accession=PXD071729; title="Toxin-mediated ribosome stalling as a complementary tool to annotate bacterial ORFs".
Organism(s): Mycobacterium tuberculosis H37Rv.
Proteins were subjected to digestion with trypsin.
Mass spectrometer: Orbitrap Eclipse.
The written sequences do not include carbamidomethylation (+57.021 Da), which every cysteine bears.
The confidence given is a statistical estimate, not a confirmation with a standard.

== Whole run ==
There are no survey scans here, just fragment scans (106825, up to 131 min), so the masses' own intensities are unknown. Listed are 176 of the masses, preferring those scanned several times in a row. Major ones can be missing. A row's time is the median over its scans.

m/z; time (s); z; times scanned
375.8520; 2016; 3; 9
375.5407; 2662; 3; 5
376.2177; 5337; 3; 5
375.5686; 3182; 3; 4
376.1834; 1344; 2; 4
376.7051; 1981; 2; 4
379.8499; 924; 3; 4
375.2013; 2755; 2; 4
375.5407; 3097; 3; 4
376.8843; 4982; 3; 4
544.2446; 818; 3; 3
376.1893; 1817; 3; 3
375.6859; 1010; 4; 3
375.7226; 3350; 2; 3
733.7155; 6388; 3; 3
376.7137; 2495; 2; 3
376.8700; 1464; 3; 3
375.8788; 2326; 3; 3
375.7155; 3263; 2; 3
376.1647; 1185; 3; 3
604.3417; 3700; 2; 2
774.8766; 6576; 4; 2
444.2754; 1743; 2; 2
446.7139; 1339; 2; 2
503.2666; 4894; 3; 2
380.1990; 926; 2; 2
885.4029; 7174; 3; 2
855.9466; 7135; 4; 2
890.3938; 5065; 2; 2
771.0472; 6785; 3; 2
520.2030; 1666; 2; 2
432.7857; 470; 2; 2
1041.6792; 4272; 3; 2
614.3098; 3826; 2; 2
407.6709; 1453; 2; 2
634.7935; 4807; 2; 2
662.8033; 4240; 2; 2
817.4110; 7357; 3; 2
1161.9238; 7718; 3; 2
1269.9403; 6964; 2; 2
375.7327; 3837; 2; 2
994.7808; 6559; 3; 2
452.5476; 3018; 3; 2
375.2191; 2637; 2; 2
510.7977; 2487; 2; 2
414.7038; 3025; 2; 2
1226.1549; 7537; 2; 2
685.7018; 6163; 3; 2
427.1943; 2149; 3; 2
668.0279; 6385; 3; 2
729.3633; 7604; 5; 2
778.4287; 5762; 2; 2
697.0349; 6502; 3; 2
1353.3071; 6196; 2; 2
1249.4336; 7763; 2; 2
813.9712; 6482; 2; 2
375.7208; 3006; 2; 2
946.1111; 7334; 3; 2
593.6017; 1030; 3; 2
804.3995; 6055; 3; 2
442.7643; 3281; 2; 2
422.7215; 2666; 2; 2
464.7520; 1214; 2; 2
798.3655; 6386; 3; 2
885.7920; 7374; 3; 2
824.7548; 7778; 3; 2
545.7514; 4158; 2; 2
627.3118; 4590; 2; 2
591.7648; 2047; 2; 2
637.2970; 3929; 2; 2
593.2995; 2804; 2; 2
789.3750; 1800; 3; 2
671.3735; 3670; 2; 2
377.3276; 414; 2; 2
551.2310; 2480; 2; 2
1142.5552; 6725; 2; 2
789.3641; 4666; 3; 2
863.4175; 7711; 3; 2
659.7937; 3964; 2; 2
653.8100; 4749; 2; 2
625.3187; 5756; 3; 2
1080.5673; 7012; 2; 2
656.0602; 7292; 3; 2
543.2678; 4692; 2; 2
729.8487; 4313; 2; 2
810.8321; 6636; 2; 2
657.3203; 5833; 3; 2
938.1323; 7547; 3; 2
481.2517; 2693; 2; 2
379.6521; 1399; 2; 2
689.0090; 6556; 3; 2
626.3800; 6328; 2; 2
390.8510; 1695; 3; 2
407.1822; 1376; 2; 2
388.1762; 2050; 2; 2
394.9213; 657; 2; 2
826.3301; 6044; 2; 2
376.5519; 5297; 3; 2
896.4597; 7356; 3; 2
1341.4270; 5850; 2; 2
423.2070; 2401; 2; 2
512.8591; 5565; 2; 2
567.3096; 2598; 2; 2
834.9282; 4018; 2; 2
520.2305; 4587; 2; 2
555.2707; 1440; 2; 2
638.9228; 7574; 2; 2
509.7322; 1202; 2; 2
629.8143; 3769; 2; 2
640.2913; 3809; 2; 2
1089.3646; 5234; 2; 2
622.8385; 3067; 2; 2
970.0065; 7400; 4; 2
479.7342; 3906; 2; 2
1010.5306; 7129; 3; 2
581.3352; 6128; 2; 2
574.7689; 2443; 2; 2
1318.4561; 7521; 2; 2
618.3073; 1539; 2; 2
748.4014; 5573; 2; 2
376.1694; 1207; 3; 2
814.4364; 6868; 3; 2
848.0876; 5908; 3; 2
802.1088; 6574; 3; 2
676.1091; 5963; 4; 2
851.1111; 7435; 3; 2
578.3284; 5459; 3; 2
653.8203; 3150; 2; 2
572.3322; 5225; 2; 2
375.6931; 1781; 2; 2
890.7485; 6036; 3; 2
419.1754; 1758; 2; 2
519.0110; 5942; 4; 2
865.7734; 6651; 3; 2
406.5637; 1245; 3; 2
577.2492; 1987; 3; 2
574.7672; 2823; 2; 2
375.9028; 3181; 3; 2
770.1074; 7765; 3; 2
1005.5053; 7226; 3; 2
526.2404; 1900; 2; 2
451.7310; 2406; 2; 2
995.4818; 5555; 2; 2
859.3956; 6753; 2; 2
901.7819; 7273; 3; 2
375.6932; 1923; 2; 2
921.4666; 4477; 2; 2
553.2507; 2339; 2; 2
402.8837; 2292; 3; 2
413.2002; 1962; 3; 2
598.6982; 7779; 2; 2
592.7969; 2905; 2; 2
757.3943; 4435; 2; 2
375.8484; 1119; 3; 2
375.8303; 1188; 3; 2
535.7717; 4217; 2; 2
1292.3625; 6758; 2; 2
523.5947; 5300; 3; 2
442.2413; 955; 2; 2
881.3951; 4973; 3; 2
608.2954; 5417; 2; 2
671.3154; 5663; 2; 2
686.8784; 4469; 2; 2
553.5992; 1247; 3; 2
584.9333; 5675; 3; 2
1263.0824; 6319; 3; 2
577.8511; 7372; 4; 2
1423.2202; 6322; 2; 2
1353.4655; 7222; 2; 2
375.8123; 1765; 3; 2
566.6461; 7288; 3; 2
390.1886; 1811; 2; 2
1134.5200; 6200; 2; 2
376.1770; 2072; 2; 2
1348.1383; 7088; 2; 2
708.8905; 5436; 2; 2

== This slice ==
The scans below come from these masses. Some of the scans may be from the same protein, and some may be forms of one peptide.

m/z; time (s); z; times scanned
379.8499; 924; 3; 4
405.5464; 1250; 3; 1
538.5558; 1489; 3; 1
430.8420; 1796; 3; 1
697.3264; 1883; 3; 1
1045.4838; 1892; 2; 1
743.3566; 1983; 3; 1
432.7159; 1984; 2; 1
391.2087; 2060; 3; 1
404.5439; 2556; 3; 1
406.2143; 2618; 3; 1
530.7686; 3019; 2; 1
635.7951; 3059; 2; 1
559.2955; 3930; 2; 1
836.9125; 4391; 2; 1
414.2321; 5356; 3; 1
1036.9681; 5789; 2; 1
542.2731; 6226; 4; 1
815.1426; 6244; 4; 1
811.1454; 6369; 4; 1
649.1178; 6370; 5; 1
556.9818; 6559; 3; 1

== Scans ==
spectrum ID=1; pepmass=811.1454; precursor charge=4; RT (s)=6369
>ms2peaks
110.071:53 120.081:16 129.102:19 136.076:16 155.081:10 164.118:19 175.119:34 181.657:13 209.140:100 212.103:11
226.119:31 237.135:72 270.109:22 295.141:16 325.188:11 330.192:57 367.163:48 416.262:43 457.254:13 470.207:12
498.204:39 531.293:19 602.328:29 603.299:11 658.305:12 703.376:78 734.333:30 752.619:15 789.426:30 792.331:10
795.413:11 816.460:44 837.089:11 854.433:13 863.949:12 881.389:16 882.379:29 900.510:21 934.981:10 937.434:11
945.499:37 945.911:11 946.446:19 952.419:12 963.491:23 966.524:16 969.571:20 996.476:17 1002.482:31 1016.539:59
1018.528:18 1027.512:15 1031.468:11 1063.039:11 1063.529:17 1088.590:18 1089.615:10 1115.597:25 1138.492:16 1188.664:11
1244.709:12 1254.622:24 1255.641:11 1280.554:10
Proposed peptides:
  HVPPGDMPGGTAAADAAHTEDKVAELTADLQR (0.90)
Fragment matches: 209.140 [a2], 703.376 [y6], 237.135 [b2], 1016.539 [y9], 110.071 [immonium H], 367.163 [internal-PPGD], 816.460 [y7], 416.262 [y3], 498.204 [internal-PPGDM], 945.499 [y8], 175.119 [y1], 1002.482 [y30^3], 734.333 [b7], 602.328 [y5], 1115.597 [y10], 1254.622 [y25^2], 270.109 [internal-PGD], 531.293 [y4], 1027.512 [y19^2], 854.433 [y15-H2O^2], 212.103 [internal-PGG], 1063.039 [y20^2], 155.081 [internal-PG]

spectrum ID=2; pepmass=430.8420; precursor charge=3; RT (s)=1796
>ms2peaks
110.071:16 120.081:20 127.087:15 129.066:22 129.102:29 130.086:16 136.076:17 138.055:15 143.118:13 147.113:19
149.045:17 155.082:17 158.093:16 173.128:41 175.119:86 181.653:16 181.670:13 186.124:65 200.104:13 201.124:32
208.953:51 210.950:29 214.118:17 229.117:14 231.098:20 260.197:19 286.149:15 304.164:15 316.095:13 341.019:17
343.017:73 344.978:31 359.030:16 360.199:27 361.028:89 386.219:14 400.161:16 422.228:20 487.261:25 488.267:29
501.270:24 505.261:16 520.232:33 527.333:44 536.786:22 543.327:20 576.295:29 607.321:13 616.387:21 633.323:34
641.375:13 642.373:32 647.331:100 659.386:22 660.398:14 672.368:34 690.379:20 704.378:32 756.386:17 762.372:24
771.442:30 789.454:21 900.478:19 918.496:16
Proposed peptides:
  DFHCPNCGQR (0.60)
  another sequence or form (0.40)
Fragment matches: 175.119 [y1], 520.232 [y4], 360.199 [y3], 120.081 [immonium F], 158.093 [y1-NH3], 110.071 [immonium H], 400.161 [b3], 286.149 [y2-NH3]

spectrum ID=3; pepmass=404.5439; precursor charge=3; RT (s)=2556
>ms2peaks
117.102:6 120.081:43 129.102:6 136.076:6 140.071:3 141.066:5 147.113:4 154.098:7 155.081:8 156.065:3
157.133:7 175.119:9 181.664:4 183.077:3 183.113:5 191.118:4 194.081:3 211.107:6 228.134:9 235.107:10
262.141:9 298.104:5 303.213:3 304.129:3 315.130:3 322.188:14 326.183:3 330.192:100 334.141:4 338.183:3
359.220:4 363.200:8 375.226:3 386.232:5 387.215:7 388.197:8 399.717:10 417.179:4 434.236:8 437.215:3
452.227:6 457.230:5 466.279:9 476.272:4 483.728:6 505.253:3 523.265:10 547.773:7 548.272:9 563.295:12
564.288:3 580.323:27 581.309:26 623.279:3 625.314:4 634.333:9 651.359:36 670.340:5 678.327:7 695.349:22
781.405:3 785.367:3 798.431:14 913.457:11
Proposed peptides:
  VQADFANYRK (0.99)
Fragment matches: 120.081 [immonium F], 651.359 [y5], 580.323 [y4], 798.431 [y6], 563.295 [y4-NH3], 913.457 [y7], 399.717 [y6^2], 634.333 [y5-NH3], 228.134 [b2], 466.279 [y3], 548.272 [y9-NH3^2], 547.773 [y9-H2O^2], 136.076 [immonium Y], 129.102 [y1-H2O], 211.107 [b2-NH3], 457.230 [y7^2], 147.113 [y1], 334.141 [internal-ADF], 326.183 [y5^2], 505.253 [internal-ANYR], 303.213 [y2], 781.405 [y6-NH3], 315.130 [internal-QAD]

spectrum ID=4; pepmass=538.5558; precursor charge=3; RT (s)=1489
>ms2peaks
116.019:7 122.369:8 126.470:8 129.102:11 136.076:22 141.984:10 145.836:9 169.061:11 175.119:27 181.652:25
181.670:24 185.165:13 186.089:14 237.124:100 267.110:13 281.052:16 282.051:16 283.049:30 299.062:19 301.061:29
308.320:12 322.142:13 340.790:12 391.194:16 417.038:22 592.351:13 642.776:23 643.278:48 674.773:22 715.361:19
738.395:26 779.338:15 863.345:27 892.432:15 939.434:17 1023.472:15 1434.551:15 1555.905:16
Proposed peptides:
  TYGCQM(ox)NVHDSER isolated at M+1 (0.75)
  another sequence or form (0.25)
Fragment matches: 237.124 [a2], 643.278 [y5], 175.119 [y1], 642.776 [y11-CH4SO^2], 136.076 [immonium Y], 674.773 [y11^2], 939.434 [y8-CH4SO], 391.194 [y3], 322.142 [b3]

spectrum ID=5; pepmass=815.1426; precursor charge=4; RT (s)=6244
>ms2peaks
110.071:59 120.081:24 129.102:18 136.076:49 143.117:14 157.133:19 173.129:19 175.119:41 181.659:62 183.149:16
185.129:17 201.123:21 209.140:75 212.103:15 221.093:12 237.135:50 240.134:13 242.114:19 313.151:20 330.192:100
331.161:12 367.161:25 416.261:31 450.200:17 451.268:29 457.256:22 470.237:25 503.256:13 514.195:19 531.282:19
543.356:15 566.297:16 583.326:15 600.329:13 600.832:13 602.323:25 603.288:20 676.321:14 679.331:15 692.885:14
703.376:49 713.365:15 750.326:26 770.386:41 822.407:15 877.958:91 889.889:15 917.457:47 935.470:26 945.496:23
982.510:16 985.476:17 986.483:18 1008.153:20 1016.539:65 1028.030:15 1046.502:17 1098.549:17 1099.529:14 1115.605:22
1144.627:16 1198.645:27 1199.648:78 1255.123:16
Compared with scan 1, this peptide measures about 15.99 Da heavier. Recurring here: scan 1's y1, y3, y4, y5, y6, y8, y9 and y10. Shifted by that mass: that scan's b7 to 750.326.
Proposed peptides:
  HVPPGDM(ox)PGGTAAADAAHTEDKVAELTADLQR (0.90)
Fragment matches: 209.140 [a2], 1016.539 [y9], 110.071 [immonium H], 237.135 [b2], 703.376 [y6], 175.119 [y1], 416.261 [y3], 750.326 [b7], 602.323 [y5], 367.161 [internal-PPGD], 945.496 [y8], 1115.605 [y10], 313.151 [internal-PGGT], 603.288 [b6], 531.282 [y4], 514.195 [internal-PPGDM(ox)], 1098.549 [y21^2], 212.103 [internal-PGG]

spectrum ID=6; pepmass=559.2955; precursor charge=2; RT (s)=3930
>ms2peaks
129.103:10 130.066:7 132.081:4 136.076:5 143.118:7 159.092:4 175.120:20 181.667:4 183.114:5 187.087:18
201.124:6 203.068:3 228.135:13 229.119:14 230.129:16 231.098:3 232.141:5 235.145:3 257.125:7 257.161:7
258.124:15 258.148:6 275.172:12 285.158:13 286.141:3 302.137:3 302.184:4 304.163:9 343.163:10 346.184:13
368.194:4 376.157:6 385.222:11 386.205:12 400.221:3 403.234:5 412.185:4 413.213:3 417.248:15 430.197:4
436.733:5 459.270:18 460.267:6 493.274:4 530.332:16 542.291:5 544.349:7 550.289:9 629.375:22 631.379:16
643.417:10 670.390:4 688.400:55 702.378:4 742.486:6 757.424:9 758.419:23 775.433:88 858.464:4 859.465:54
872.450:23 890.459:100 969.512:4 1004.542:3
Proposed peptides:
  GGLDSGTLLER (0.99)
Fragment matches: 890.459 [y8], 775.433 [y7], 688.400 [y6], 872.450 [y8-H2O], 175.120 [y1], 631.379 [y5], 530.332 [y4], 417.248 [y3], 229.119 [internal-LD], 228.135 [b3], 343.163 [b4], 757.424 [y7-H2O], 304.163 [y2], 550.289 [precursor-H2O^2], 201.124 [internal-LD-CO], 436.733 [y8-H2O^2], 412.185 [b5-H2O], 670.390 [y6-H2O], 493.274 [y9-H2O^2], 430.197 [b5], 203.068 [internal-DS], 400.221 [y3-NH3], 286.141 [internal-GLD]
Probable co-eluting peptide: AWTEAVIGNR [z=2] - 258.124 [b2], 346.184 [y3], 459.270 [y4], 629.375 [y6], 758.419 [y7], 859.465 [y8]

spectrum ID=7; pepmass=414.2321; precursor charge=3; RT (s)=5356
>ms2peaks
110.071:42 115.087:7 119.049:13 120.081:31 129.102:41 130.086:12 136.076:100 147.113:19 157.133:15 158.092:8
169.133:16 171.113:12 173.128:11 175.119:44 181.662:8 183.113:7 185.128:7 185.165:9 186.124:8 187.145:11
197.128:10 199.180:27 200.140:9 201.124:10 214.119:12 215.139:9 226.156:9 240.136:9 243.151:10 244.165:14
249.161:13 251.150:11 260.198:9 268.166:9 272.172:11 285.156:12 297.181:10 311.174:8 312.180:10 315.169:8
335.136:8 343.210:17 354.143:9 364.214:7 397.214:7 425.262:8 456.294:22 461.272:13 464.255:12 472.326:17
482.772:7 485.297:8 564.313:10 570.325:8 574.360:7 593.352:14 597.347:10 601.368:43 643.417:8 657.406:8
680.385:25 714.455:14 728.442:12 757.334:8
Proposed peptides:
  LYGNLSHLAPR (0.99)
Fragment matches: 136.076 [immonium Y], 175.119 [y1], 110.071 [immonium H], 680.385 [y6], 456.294 [y4], 343.210 [y3], 593.352 [y5], 249.161 [a2], 285.156 [internal-GNL], 272.172 [y2], 297.181 [y5^2], 158.092 [y1-NH3], 335.136 [internal-YGN], 315.169 [internal-NLS], 482.772 [y9^2]

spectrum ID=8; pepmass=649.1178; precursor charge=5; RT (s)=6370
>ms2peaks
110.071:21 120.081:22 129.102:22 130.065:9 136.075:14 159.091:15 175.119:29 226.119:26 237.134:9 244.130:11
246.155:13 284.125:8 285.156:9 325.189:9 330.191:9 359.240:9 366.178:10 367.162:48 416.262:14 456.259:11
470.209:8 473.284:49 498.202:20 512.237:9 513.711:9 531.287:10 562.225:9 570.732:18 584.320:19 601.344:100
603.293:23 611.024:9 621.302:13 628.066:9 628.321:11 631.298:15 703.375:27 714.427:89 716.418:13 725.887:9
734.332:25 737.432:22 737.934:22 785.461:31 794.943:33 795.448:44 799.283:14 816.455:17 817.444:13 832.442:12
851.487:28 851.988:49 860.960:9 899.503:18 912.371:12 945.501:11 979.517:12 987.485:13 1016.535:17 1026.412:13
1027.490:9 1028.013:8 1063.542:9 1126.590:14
Same neutral mass as scan 1, in a different charge state and at about the same time. Shared peaks include that scan's b7, y1, y3, y4, y6, y7, y8 and y9.
Proposed peptides:
  HVPPGDMPGGTAAADAAHTEDKVAELTADLQR (0.90)
Fragment matches: 175.119 [y1], 703.375 [y6], 734.332 [b7], 603.293 [b6], 110.071 [immonium H], 584.320 [y5-H2O], 1016.535 [y9], 816.455 [y7], 416.262 [y3], 945.501 [y8], 531.287 [y4], 237.134 [b2]

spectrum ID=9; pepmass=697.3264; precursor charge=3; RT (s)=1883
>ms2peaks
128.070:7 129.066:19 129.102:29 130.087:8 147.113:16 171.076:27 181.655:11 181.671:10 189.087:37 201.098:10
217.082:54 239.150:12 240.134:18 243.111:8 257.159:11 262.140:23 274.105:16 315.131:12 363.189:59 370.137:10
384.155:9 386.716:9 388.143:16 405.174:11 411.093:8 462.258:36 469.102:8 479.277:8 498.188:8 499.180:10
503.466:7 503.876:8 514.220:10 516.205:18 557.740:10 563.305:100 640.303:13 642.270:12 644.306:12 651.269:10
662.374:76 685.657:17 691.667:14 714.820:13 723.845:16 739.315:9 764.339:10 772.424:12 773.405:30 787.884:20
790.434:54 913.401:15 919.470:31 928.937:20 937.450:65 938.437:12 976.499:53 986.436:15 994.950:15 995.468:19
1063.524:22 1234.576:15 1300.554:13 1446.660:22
Proposed peptides:
  TDGNQKPDGNSGEQVTVTDK (0.99)
Fragment matches: 563.305 [y5], 662.374 [y6], 937.450 [y18^2], 363.189 [y3], 217.082 [b2], 790.434 [y7], 976.499 [y9], 189.087 [a2], 462.258 [y4], 919.470 [y8], 773.405 [y7-NH3], 129.102 [y1-H2O], 262.140 [y2], 1446.660 [y14], 1063.524 [y10], 787.884 [y15^2], 928.937 [y18-NH3^2], 516.205 [b5], 274.105 [b3], 147.113 [y1], 388.143 [b4], 723.845 [y14^2], 913.401 [b9], 986.436 [y19-NH3^2], 994.950 [y19^2], 1234.576 [y12], 714.820 [y14-H2O^2], 1300.554 [b13], 644.306 [b6], 772.424 [y7-H2O], 315.131 [internal-GEQ], 642.270 [b13-NH3^2], 257.159 [internal-QK], 514.220 [b10^2], 557.740 [b11^2], 764.339 [b15^2], 370.137 [b4-H2O], 499.180 [b5-NH3], 384.155 [internal-PDGN], 386.716 [y7-H2O^2], 498.188 [b5-H2O], 243.111 [internal-NQ], 130.087 [y1-NH3]

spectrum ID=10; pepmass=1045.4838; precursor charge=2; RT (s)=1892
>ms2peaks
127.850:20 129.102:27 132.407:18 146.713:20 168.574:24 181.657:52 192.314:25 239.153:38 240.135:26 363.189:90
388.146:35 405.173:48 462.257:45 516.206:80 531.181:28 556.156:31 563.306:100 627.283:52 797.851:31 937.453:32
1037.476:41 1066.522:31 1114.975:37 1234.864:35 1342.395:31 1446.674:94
The same neutral mass as scan 9, in a different charge state and at about the same time. Recurring here: scan 9's b4, b5, y3, y4, y5, y14 and y18^2.
Proposed peptides:
  TDGNQKPDGNSGEQVTVTDK (0.90)
Fragment matches: 563.306 [y5], 1446.674 [y14], 363.189 [y3], 516.206 [b5], 462.257 [y4], 388.146 [b4], 937.453 [y18^2], 129.102 [y1-H2O]

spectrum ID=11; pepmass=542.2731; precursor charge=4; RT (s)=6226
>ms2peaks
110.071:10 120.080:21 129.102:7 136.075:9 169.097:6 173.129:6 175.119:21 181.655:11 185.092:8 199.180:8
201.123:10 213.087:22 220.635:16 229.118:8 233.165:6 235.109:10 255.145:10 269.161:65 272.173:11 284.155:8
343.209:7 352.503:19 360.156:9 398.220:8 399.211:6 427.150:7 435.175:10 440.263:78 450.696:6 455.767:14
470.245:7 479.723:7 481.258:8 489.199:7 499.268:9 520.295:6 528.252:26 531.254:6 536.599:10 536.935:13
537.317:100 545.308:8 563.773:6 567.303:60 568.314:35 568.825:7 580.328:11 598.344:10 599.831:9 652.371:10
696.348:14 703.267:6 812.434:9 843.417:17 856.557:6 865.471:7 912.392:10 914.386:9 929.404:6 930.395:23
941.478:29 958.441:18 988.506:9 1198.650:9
Proposed peptides:
  FIHTVVDEVAPDFEPAHSR (0.99)
Fragment matches: 567.303 [y5], 941.478 [b8], 528.252 [y9^2], 175.119 [y1], 120.080 [immonium F], 352.503 [y9^3], 958.441 [y8], 843.417 [y7], 696.348 [y6], 580.328 [b5-H2O], 110.071 [immonium H], 499.268 [b4], 360.156 [internal-PDF], 812.434 [b7], 284.155 [y5^2], 398.220 [b3], 481.258 [b4-H2O], 479.723 [y8^2], 489.199 [internal-PDFE], 470.245 [y4], 563.773 [y10^2], 233.165 [a2], 399.211 [y3]

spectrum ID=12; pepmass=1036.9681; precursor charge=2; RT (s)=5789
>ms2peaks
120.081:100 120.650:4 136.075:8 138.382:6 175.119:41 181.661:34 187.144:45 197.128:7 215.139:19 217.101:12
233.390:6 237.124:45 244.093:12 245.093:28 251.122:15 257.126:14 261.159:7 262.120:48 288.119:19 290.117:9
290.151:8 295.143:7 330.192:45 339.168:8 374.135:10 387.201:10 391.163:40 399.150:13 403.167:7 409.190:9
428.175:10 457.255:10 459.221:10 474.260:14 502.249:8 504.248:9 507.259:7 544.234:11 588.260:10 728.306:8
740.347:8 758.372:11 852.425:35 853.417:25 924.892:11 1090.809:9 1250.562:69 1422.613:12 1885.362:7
Proposed peptides:
  FNELFGDPDADYSQALDR (0.99)
Fragment matches: 120.081 [immonium F], 1250.562 [y11], 262.120 [b2], 175.119 [y1], 391.163 [b3], 852.425 [y7], 245.093 [b2-NH3], 474.260 [y4], 399.150 [internal-DPDA], 1422.613 [y13], 244.093 [internal-NE], 374.135 [b3-NH3], 504.248 [b4], 136.075 [immonium Y], 290.151 [y2], 261.159 [internal-LF]

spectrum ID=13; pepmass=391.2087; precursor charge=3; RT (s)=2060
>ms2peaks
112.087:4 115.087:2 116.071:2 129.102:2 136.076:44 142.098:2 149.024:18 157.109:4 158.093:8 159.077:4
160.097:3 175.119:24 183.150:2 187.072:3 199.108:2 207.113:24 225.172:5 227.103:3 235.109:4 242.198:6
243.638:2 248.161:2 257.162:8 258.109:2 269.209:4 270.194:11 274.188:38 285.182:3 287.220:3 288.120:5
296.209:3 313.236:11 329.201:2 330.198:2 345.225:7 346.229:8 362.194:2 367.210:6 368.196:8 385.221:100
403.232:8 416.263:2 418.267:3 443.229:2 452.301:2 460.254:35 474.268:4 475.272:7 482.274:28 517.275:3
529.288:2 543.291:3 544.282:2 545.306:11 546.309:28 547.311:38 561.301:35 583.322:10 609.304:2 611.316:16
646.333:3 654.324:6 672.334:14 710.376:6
Proposed peptides:
  RIDPETGEVR (0.99)
Fragment matches: 385.221 [b3], 274.188 [y2], 460.254 [y4], 561.301 [y5], 482.274 [b4], 175.119 [y1], 611.316 [b5], 672.334 [y6-H2O], 270.194 [b2], 583.322 [a5], 368.196 [b3-NH3], 403.232 [y3], 158.093 [y1-NH3], 257.162 [y2-NH3], 242.198 [a2], 367.210 [b3-H2O], 288.120 [internal-ETG], 157.109 [y1-H2O], 159.077 [internal-TG], 112.087 [immonium R-NH3], 187.072 [internal-GE], 543.291 [y5-H2O], 227.103 [internal-PE], 443.229 [y4-NH3], 199.108 [internal-PE-CO]

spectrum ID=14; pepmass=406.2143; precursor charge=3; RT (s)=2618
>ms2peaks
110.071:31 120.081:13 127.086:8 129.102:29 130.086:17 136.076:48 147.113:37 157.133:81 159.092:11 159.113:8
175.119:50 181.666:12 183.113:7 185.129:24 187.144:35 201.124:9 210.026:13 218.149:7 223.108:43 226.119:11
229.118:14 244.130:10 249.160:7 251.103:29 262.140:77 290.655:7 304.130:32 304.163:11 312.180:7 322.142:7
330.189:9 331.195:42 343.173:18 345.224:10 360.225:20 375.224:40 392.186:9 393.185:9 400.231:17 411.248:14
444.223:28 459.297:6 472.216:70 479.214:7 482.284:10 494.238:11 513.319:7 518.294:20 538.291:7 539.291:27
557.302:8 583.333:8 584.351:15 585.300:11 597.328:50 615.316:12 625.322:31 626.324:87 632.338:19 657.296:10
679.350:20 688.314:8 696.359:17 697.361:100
Proposed peptides:
  RGEEINLTER (0.90)
Fragment matches: 472.216 [b4], 175.119 [y1], 444.223 [a4], 518.294 [y4], 632.338 [y5], 343.173 [b3], 615.316 [y5-NH3], 304.163 [y2], 585.300 [b5], 557.302 [a5]
Probable co-eluting peptide: LASYLDK [z=2] - 147.113 [y1], 185.129 [b2], 262.140 [y2], 375.224 [y3], 538.291 [y4], 625.322 [y5], 696.359 [y6]

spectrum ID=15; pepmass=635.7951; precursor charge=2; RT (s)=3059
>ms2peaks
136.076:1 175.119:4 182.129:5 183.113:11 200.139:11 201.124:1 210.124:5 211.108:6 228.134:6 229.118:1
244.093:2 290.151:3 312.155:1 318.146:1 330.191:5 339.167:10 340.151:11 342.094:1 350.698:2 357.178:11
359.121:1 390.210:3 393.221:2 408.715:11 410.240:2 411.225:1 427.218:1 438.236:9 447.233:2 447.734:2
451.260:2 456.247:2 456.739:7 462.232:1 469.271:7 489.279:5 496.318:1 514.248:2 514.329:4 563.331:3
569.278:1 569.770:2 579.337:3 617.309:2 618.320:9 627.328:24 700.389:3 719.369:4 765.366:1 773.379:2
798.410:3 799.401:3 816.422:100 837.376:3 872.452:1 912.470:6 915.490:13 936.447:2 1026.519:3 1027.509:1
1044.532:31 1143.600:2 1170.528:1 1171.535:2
Proposed peptides:
  DQDPDHGLAFR (0.90)
Fragment matches: 456.739 [y8^2], 912.470 [y8], 489.279 [y4-NH3], 175.119 [y1], 700.389 [y6], 563.331 [y5], 350.698 [y6^2], 447.734 [y8-H2O^2], 569.770 [y10-NH3^2], 244.093 [b2], 393.221 [y3], 514.248 [y9^2], 359.121 [b3], 569.278 [y10-H2O^2], 342.094 [b3-NH3]
Probable co-eluting peptide: QVEVPTEVSQR [z=2] - 228.134 [b2], 357.178 [b3], 390.210 [y3], 456.247 [b4], 618.320 [y5], 719.369 [y6], 816.422 [y7], 915.490 [y8], 1044.532 [y9], 1143.600 [y10]

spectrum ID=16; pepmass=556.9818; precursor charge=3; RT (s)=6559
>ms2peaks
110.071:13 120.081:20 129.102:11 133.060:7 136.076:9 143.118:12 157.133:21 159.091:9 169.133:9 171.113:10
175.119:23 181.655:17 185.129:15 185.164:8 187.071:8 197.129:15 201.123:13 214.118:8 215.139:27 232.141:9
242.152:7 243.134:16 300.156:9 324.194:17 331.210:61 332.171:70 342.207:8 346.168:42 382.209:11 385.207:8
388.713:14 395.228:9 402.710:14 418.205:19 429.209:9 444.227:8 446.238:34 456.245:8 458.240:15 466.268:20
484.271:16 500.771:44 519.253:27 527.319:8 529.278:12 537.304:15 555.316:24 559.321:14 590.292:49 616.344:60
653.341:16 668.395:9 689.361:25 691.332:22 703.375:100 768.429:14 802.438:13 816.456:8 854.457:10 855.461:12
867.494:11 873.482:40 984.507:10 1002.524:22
Proposed peptides:
  ALVGQAVEVLVATGEGR (0.99)
Fragment matches: 590.292 [y6], 519.253 [y5], 689.361 [y7], 175.119 [y1], 157.133 [a2], 418.205 [y4], 185.129 [b2], 768.429 [b8], 802.438 [y8], 867.494 [b9], 232.141 [y2]

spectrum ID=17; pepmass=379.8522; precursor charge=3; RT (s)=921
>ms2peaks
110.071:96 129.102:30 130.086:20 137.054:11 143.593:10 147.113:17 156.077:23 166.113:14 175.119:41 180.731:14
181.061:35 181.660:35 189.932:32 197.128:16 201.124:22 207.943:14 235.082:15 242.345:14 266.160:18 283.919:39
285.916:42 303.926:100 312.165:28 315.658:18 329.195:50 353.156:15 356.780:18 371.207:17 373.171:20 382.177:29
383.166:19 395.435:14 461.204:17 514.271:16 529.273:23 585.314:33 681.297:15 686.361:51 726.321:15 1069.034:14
Proposed peptides:
  AGDAHTAGQPGR (0.95)
Fragment matches: 110.071 [immonium H], 686.361 [y7], 329.195 [y3], 175.119 [y1], 585.314 [y6], 312.165 [y3-NH3], 514.271 [y5], 681.297 [b8]

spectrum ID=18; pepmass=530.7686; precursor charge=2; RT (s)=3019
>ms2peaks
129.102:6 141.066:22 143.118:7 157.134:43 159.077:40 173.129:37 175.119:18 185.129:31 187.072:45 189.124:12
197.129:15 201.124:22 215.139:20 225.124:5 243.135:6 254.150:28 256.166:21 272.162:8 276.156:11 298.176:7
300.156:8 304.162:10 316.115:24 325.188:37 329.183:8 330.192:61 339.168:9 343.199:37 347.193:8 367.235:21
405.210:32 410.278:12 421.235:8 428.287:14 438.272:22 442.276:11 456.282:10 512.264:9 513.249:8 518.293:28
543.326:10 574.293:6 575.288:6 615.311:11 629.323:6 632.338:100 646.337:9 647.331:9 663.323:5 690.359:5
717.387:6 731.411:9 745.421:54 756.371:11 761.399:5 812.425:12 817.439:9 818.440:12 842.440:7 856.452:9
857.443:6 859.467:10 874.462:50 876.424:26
Relative to scan 14, the neutral mass is about 156.10 Da lighter. The peaks in common include that scan's y1, y2, y4 and y5. Moved by the same mass: scan 14's b3 to 187.072 (b2 here), b4 to 316.115 (b3 here).
Proposed peptides:
  GEEINLTER (0.99)
Fragment matches: 632.338 [y5], 745.421 [y6], 874.462 [y7], 187.072 [b2], 159.077 [a2], 405.210 [y3], 518.293 [y4], 316.115 [b3], 175.119 [y1], 615.311 [y5-NH3], 304.162 [y2], 856.452 [y7-H2O], 329.183 [internal-NLT], 857.443 [y7-NH3]
Probable co-eluting peptide: AIDAM(ox)TPIGR [z=2] - 185.129 [b2], 300.156 [b3], 442.276 [y4], 543.326 [y5], 690.359 [y6], 761.399 [y7], 876.424 [y8]

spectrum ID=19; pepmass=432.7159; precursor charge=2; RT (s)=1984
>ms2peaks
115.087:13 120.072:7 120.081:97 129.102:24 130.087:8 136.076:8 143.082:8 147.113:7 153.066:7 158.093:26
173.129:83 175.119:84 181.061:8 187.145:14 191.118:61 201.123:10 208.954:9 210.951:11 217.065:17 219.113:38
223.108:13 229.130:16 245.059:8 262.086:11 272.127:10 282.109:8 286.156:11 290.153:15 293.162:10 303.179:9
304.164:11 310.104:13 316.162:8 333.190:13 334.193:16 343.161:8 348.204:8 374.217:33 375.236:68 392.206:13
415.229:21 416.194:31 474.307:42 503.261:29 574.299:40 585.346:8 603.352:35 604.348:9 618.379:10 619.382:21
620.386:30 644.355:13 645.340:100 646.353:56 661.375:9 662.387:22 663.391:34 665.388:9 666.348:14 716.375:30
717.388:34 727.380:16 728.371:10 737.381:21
Proposed peptides:
  M(ox)NEVSIR (0.99)
Fragment matches: 175.119 [y1], 375.236 [y3], 474.307 [y4], 603.352 [y5], 717.388 [y6], 158.093 [y1-NH3], 262.086 [b2], 245.059 [b2-NH3], 585.346 [y5-H2O], 343.161 [internal-NEV]
Probable co-eluting peptide: FAAAEAAGR [z=2] - 219.113 [b2], 290.153 [b3], 303.179 [y3], 374.217 [y4], 503.261 [y5], 574.299 [y6], 716.375 [y8]

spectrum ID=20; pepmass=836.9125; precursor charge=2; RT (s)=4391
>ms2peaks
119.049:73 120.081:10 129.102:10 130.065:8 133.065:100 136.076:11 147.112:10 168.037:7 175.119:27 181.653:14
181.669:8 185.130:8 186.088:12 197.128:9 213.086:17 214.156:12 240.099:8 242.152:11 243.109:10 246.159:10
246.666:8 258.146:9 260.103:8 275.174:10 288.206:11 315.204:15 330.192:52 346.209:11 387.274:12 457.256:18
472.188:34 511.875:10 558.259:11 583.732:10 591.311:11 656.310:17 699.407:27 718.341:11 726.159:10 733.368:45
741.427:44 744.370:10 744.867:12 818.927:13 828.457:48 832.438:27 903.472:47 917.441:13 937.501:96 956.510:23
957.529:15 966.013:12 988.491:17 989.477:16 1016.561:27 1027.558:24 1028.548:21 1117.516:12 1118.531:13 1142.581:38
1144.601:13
Proposed peptides:
  ANPDMQIAVGGCLAQK (0.99)
Fragment matches: 903.472 [y9], 733.368 [y7], 832.438 [y8], 1016.561 [y10], 1144.601 [y11], 186.088 [b2], 744.867 [y14^2 M+1], 346.209 [y3], 744.370 [y14^2], 275.174 [y2], 147.112 [y1], 129.102 [y1-H2O], 258.146 [y2-NH3]

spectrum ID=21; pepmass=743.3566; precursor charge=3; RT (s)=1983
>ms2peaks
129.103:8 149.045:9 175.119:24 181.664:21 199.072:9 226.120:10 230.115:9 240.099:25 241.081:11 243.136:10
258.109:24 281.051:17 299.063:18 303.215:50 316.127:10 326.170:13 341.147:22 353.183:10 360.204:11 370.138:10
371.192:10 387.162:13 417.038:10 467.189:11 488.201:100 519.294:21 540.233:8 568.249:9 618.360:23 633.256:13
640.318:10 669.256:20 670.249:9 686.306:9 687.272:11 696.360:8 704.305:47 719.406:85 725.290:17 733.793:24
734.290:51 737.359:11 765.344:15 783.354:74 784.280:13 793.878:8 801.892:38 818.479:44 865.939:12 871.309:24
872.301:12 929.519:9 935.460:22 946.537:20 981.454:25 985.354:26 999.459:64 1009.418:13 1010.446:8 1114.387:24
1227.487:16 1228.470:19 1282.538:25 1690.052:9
Proposed peptides:
  T(-h2o)DGNQKPDGNSGEQVTVTDKR (0.70)
  TD(-h2o)GNQKPDGNSGEQVTVTDKR (0.20)
Fragment matches, taking the likeliest candidate: 719.406 [y6], 303.215 [y2], 818.479 [y7], 801.892 [y15^2], 1282.538 [b13], 175.119 [y1], 618.360 [y5], 519.294 [y4], 946.537 [y8], 633.256 [b13-NH3^2], 865.939 [y16^2], 360.204 [y6^2], 737.359 [precursor-H2O^3], 316.127 [internal-GNSG], 370.138 [b4], 199.072 [b2], 929.519 [y8-NH3], 568.249 [b12-H2O^2], 540.233 [b11-NH3^2]

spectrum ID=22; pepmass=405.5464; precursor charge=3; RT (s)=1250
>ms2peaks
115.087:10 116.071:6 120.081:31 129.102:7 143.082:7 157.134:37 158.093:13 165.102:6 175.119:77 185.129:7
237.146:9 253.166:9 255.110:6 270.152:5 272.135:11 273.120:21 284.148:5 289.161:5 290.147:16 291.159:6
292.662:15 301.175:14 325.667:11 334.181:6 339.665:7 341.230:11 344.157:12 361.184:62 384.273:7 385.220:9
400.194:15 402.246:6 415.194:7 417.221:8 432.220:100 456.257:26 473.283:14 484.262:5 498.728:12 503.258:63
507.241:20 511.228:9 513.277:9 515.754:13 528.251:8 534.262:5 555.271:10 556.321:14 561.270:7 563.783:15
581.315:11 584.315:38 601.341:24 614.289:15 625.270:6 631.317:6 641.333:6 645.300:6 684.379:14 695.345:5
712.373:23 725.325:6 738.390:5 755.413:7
Proposed peptides:
  ALRDQQAAADR (0.99)
Fragment matches: 432.220 [y4], 175.119 [y1], 503.258 [y5], 361.184 [y3], 584.315 [b5], 157.134 [a2], 456.257 [b4], 712.373 [b6], 273.120 [y2-NH3], 507.241 [y9-NH3^2], 290.147 [y2], 400.194 [internal-RDQ], 614.289 [y6-NH3], 292.662 [b5^2], 563.783 [y10-NH3^2], 556.321 [a5], 684.379 [a6], 515.754 [y9^2], 158.093 [y1-NH3], 344.157 [y3-NH3], 272.135 [y2-H2O], 341.230 [b3], 115.087 [internal-AA-CO], 513.277 [internal-LRDQ], 385.220 [internal-LRD], 528.251 [internal-RDQQ], 185.129 [b2], 143.082 [internal-AA], 415.194 [y4-NH3], 631.317 [y6], 284.148 [b5-NH3^2], 695.345 [b6-NH3]

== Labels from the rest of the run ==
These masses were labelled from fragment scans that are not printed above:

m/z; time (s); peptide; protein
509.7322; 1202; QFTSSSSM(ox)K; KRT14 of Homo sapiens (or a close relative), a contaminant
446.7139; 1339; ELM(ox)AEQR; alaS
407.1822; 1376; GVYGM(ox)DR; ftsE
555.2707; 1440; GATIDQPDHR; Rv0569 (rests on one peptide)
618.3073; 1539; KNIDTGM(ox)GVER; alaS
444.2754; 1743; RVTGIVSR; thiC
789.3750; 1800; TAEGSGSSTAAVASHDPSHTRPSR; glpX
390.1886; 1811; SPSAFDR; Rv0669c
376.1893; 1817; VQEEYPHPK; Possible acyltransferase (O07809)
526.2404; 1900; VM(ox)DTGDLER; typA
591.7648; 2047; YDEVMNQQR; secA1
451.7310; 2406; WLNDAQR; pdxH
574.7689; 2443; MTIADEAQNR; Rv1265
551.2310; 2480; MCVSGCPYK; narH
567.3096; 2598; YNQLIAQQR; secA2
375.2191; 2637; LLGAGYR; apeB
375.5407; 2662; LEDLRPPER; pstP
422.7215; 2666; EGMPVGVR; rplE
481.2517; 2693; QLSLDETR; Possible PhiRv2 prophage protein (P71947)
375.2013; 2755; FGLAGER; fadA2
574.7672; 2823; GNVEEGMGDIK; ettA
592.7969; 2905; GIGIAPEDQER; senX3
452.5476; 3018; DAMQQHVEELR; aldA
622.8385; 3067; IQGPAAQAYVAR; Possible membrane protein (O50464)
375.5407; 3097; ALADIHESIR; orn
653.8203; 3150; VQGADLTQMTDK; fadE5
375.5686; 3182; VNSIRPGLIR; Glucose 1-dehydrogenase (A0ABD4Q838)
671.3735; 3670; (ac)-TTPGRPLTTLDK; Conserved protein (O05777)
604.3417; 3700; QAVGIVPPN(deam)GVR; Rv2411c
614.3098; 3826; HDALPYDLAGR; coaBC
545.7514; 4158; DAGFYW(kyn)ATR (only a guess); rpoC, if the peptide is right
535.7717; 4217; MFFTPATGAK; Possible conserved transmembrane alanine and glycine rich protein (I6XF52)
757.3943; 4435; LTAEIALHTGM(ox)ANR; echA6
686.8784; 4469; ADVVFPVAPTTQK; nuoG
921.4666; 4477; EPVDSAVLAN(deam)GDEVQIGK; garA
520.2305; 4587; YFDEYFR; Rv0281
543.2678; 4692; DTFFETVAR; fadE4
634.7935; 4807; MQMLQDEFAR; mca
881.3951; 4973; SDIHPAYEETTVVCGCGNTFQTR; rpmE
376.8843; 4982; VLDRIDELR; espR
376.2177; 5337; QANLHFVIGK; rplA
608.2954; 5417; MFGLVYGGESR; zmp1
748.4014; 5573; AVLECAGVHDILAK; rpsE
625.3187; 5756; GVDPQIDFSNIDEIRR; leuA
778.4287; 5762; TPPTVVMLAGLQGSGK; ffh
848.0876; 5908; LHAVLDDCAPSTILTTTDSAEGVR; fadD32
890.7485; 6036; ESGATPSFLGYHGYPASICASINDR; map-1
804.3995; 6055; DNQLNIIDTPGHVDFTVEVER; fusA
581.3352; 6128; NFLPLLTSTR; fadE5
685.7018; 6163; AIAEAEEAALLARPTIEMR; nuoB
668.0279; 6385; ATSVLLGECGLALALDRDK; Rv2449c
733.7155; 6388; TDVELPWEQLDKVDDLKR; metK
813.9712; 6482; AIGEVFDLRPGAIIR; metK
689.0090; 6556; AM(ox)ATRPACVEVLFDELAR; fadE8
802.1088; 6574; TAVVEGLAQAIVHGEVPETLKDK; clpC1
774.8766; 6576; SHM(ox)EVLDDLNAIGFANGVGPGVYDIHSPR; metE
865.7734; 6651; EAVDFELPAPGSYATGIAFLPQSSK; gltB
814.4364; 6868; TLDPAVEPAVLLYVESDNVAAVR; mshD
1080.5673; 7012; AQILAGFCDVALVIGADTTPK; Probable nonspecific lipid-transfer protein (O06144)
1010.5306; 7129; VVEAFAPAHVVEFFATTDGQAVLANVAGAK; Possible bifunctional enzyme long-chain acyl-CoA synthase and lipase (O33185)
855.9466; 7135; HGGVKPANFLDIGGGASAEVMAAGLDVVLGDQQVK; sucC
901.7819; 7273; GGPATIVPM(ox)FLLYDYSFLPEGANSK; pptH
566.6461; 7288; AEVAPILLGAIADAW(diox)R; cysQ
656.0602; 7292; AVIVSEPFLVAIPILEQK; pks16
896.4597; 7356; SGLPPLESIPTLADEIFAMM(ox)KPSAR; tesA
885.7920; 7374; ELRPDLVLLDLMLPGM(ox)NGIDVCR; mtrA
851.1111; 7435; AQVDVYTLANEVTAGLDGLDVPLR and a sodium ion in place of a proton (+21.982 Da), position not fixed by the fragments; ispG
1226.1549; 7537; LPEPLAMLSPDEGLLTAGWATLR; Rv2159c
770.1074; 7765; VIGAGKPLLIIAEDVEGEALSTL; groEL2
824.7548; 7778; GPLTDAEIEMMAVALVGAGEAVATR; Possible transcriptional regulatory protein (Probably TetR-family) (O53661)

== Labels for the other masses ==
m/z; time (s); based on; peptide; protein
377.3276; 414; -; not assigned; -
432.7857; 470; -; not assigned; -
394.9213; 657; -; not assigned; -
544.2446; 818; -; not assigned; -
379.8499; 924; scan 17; AGDAHTAGQPGR; miaB
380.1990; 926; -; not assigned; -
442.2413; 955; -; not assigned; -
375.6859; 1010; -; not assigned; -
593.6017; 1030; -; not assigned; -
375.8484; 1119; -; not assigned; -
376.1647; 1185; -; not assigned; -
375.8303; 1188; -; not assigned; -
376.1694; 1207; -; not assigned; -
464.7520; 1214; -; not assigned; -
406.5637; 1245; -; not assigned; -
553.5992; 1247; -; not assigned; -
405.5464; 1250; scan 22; ALRDQQAAADR; grpE
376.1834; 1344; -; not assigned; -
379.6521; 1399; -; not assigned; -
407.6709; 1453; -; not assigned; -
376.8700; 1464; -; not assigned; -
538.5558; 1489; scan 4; TYGCQM(ox)NVHDSER isolated at M+1 (uncertain); miaB, if the peptide is right
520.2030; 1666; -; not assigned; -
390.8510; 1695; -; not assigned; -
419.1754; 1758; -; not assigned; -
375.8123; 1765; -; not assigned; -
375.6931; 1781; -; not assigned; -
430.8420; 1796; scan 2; DFHCPNCGQR (uncertain); Rv2568c, if the peptide is right
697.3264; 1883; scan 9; TDGNQKPDGNSGEQVTVTDK; grpE
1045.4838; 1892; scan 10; TDGNQKPDGNSGEQVTVTDK; grpE
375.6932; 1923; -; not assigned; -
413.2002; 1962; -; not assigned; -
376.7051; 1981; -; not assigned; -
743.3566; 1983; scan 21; T(-h2o)DGNQKPDGNSGEQVTVTDKR (site uncertain); grpE
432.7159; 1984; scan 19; M(ox)NEVSIR; vapB35
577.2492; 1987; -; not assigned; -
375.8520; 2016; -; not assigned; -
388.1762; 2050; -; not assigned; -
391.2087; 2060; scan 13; RIDPETGEVR; grpE
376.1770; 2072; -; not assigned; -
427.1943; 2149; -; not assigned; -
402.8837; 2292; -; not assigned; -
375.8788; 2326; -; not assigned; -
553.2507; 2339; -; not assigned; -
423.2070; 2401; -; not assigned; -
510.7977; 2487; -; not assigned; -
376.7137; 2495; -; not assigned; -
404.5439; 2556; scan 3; VQADFANYRK; grpE
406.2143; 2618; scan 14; RGEEINLTER; vapB35
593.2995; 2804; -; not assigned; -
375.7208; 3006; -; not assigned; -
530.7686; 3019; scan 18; GEEINLTER; vapB35
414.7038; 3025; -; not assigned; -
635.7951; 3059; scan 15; DQDPDHGLAFR; Rv2568c
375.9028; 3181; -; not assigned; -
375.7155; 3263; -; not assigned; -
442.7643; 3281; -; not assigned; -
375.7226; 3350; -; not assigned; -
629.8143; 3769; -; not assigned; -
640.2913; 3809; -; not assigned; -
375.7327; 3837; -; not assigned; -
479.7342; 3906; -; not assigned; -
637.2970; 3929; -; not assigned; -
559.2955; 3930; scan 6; GGLDSGTLLER; vapB35
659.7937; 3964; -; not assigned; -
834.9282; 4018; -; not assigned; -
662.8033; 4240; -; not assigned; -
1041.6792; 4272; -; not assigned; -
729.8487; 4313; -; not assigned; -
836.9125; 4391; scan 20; ANPDMQIAVGGCLAQK; miaB
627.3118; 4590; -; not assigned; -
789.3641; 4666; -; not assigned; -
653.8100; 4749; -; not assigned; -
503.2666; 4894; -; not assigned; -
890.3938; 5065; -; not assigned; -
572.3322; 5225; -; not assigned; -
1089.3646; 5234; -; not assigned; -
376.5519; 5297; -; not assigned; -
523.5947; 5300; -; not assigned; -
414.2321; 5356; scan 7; LYGNLSHLAPR; miaB
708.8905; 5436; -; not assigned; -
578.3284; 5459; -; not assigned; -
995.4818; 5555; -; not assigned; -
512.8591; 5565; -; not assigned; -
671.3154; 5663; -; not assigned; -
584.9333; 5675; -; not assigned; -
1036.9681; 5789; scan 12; FNELFGDPDADYSQALDR; Rv2568c
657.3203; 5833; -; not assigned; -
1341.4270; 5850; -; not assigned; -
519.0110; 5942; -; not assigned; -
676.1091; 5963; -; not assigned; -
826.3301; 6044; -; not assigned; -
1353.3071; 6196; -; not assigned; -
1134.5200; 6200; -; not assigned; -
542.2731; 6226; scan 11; FIHTVVDEVAPDFEPAHSR; Rv2568c
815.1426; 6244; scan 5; HVPPGDM(ox)PGGTAAADAAHTEDKVAELTADLQR; grpE
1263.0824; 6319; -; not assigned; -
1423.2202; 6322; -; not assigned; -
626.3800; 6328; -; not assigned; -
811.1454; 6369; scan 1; HVPPGDMPGGTAAADAAHTEDKVAELTADLQR; grpE
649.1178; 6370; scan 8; HVPPGDMPGGTAAADAAHTEDKVAELTADLQR; grpE
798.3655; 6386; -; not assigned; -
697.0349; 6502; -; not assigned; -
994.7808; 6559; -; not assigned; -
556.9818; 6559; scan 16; ALVGQAVEVLVATGEGR; miaB
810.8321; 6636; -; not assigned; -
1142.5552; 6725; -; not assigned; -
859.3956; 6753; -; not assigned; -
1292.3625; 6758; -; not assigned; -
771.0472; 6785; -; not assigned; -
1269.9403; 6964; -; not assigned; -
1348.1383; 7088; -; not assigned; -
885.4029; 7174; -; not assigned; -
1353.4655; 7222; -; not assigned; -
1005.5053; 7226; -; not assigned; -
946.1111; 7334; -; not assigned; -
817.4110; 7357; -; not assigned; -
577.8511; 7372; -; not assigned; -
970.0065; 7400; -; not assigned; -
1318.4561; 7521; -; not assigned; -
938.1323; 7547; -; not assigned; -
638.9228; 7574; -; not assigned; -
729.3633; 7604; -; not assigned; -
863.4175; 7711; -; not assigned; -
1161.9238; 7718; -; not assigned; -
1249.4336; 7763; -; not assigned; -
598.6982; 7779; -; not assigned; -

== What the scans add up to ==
- Scans 1, 3, 5, 8, 9, 10, 13, 21 and 22: 6 peptides of Protein GrpE (grpE, P9WMT5). These scans cover residues 2-74 and 76-86 of its 235 residues.
- Scans 6, 14, 18 and 19: 4 peptides of Antitoxin VapB35 (vapB35, P9WF17). These scans cover residues 1-7, 22-31 and 73-83 of its 90 residues.
- Scans 7, 16, 17 and 20: 4 peptides of tRNA-2-methylthio-N(6)-dimethylallyladenosine synthase (miaB, P9WK05). These scans cover residues 113-123, 126-141, 437-453 and 512-523 of its 545 residues. Scan 4 may belong here too.
- Scans 11, 12 and 15: 3 peptides of Uncharacterized protein Rv2568c (Rv2568c, P9WL95). These scans cover residues 115-125, 196-213 and 320-338 of its 341 residues. Scan 2 may belong here too.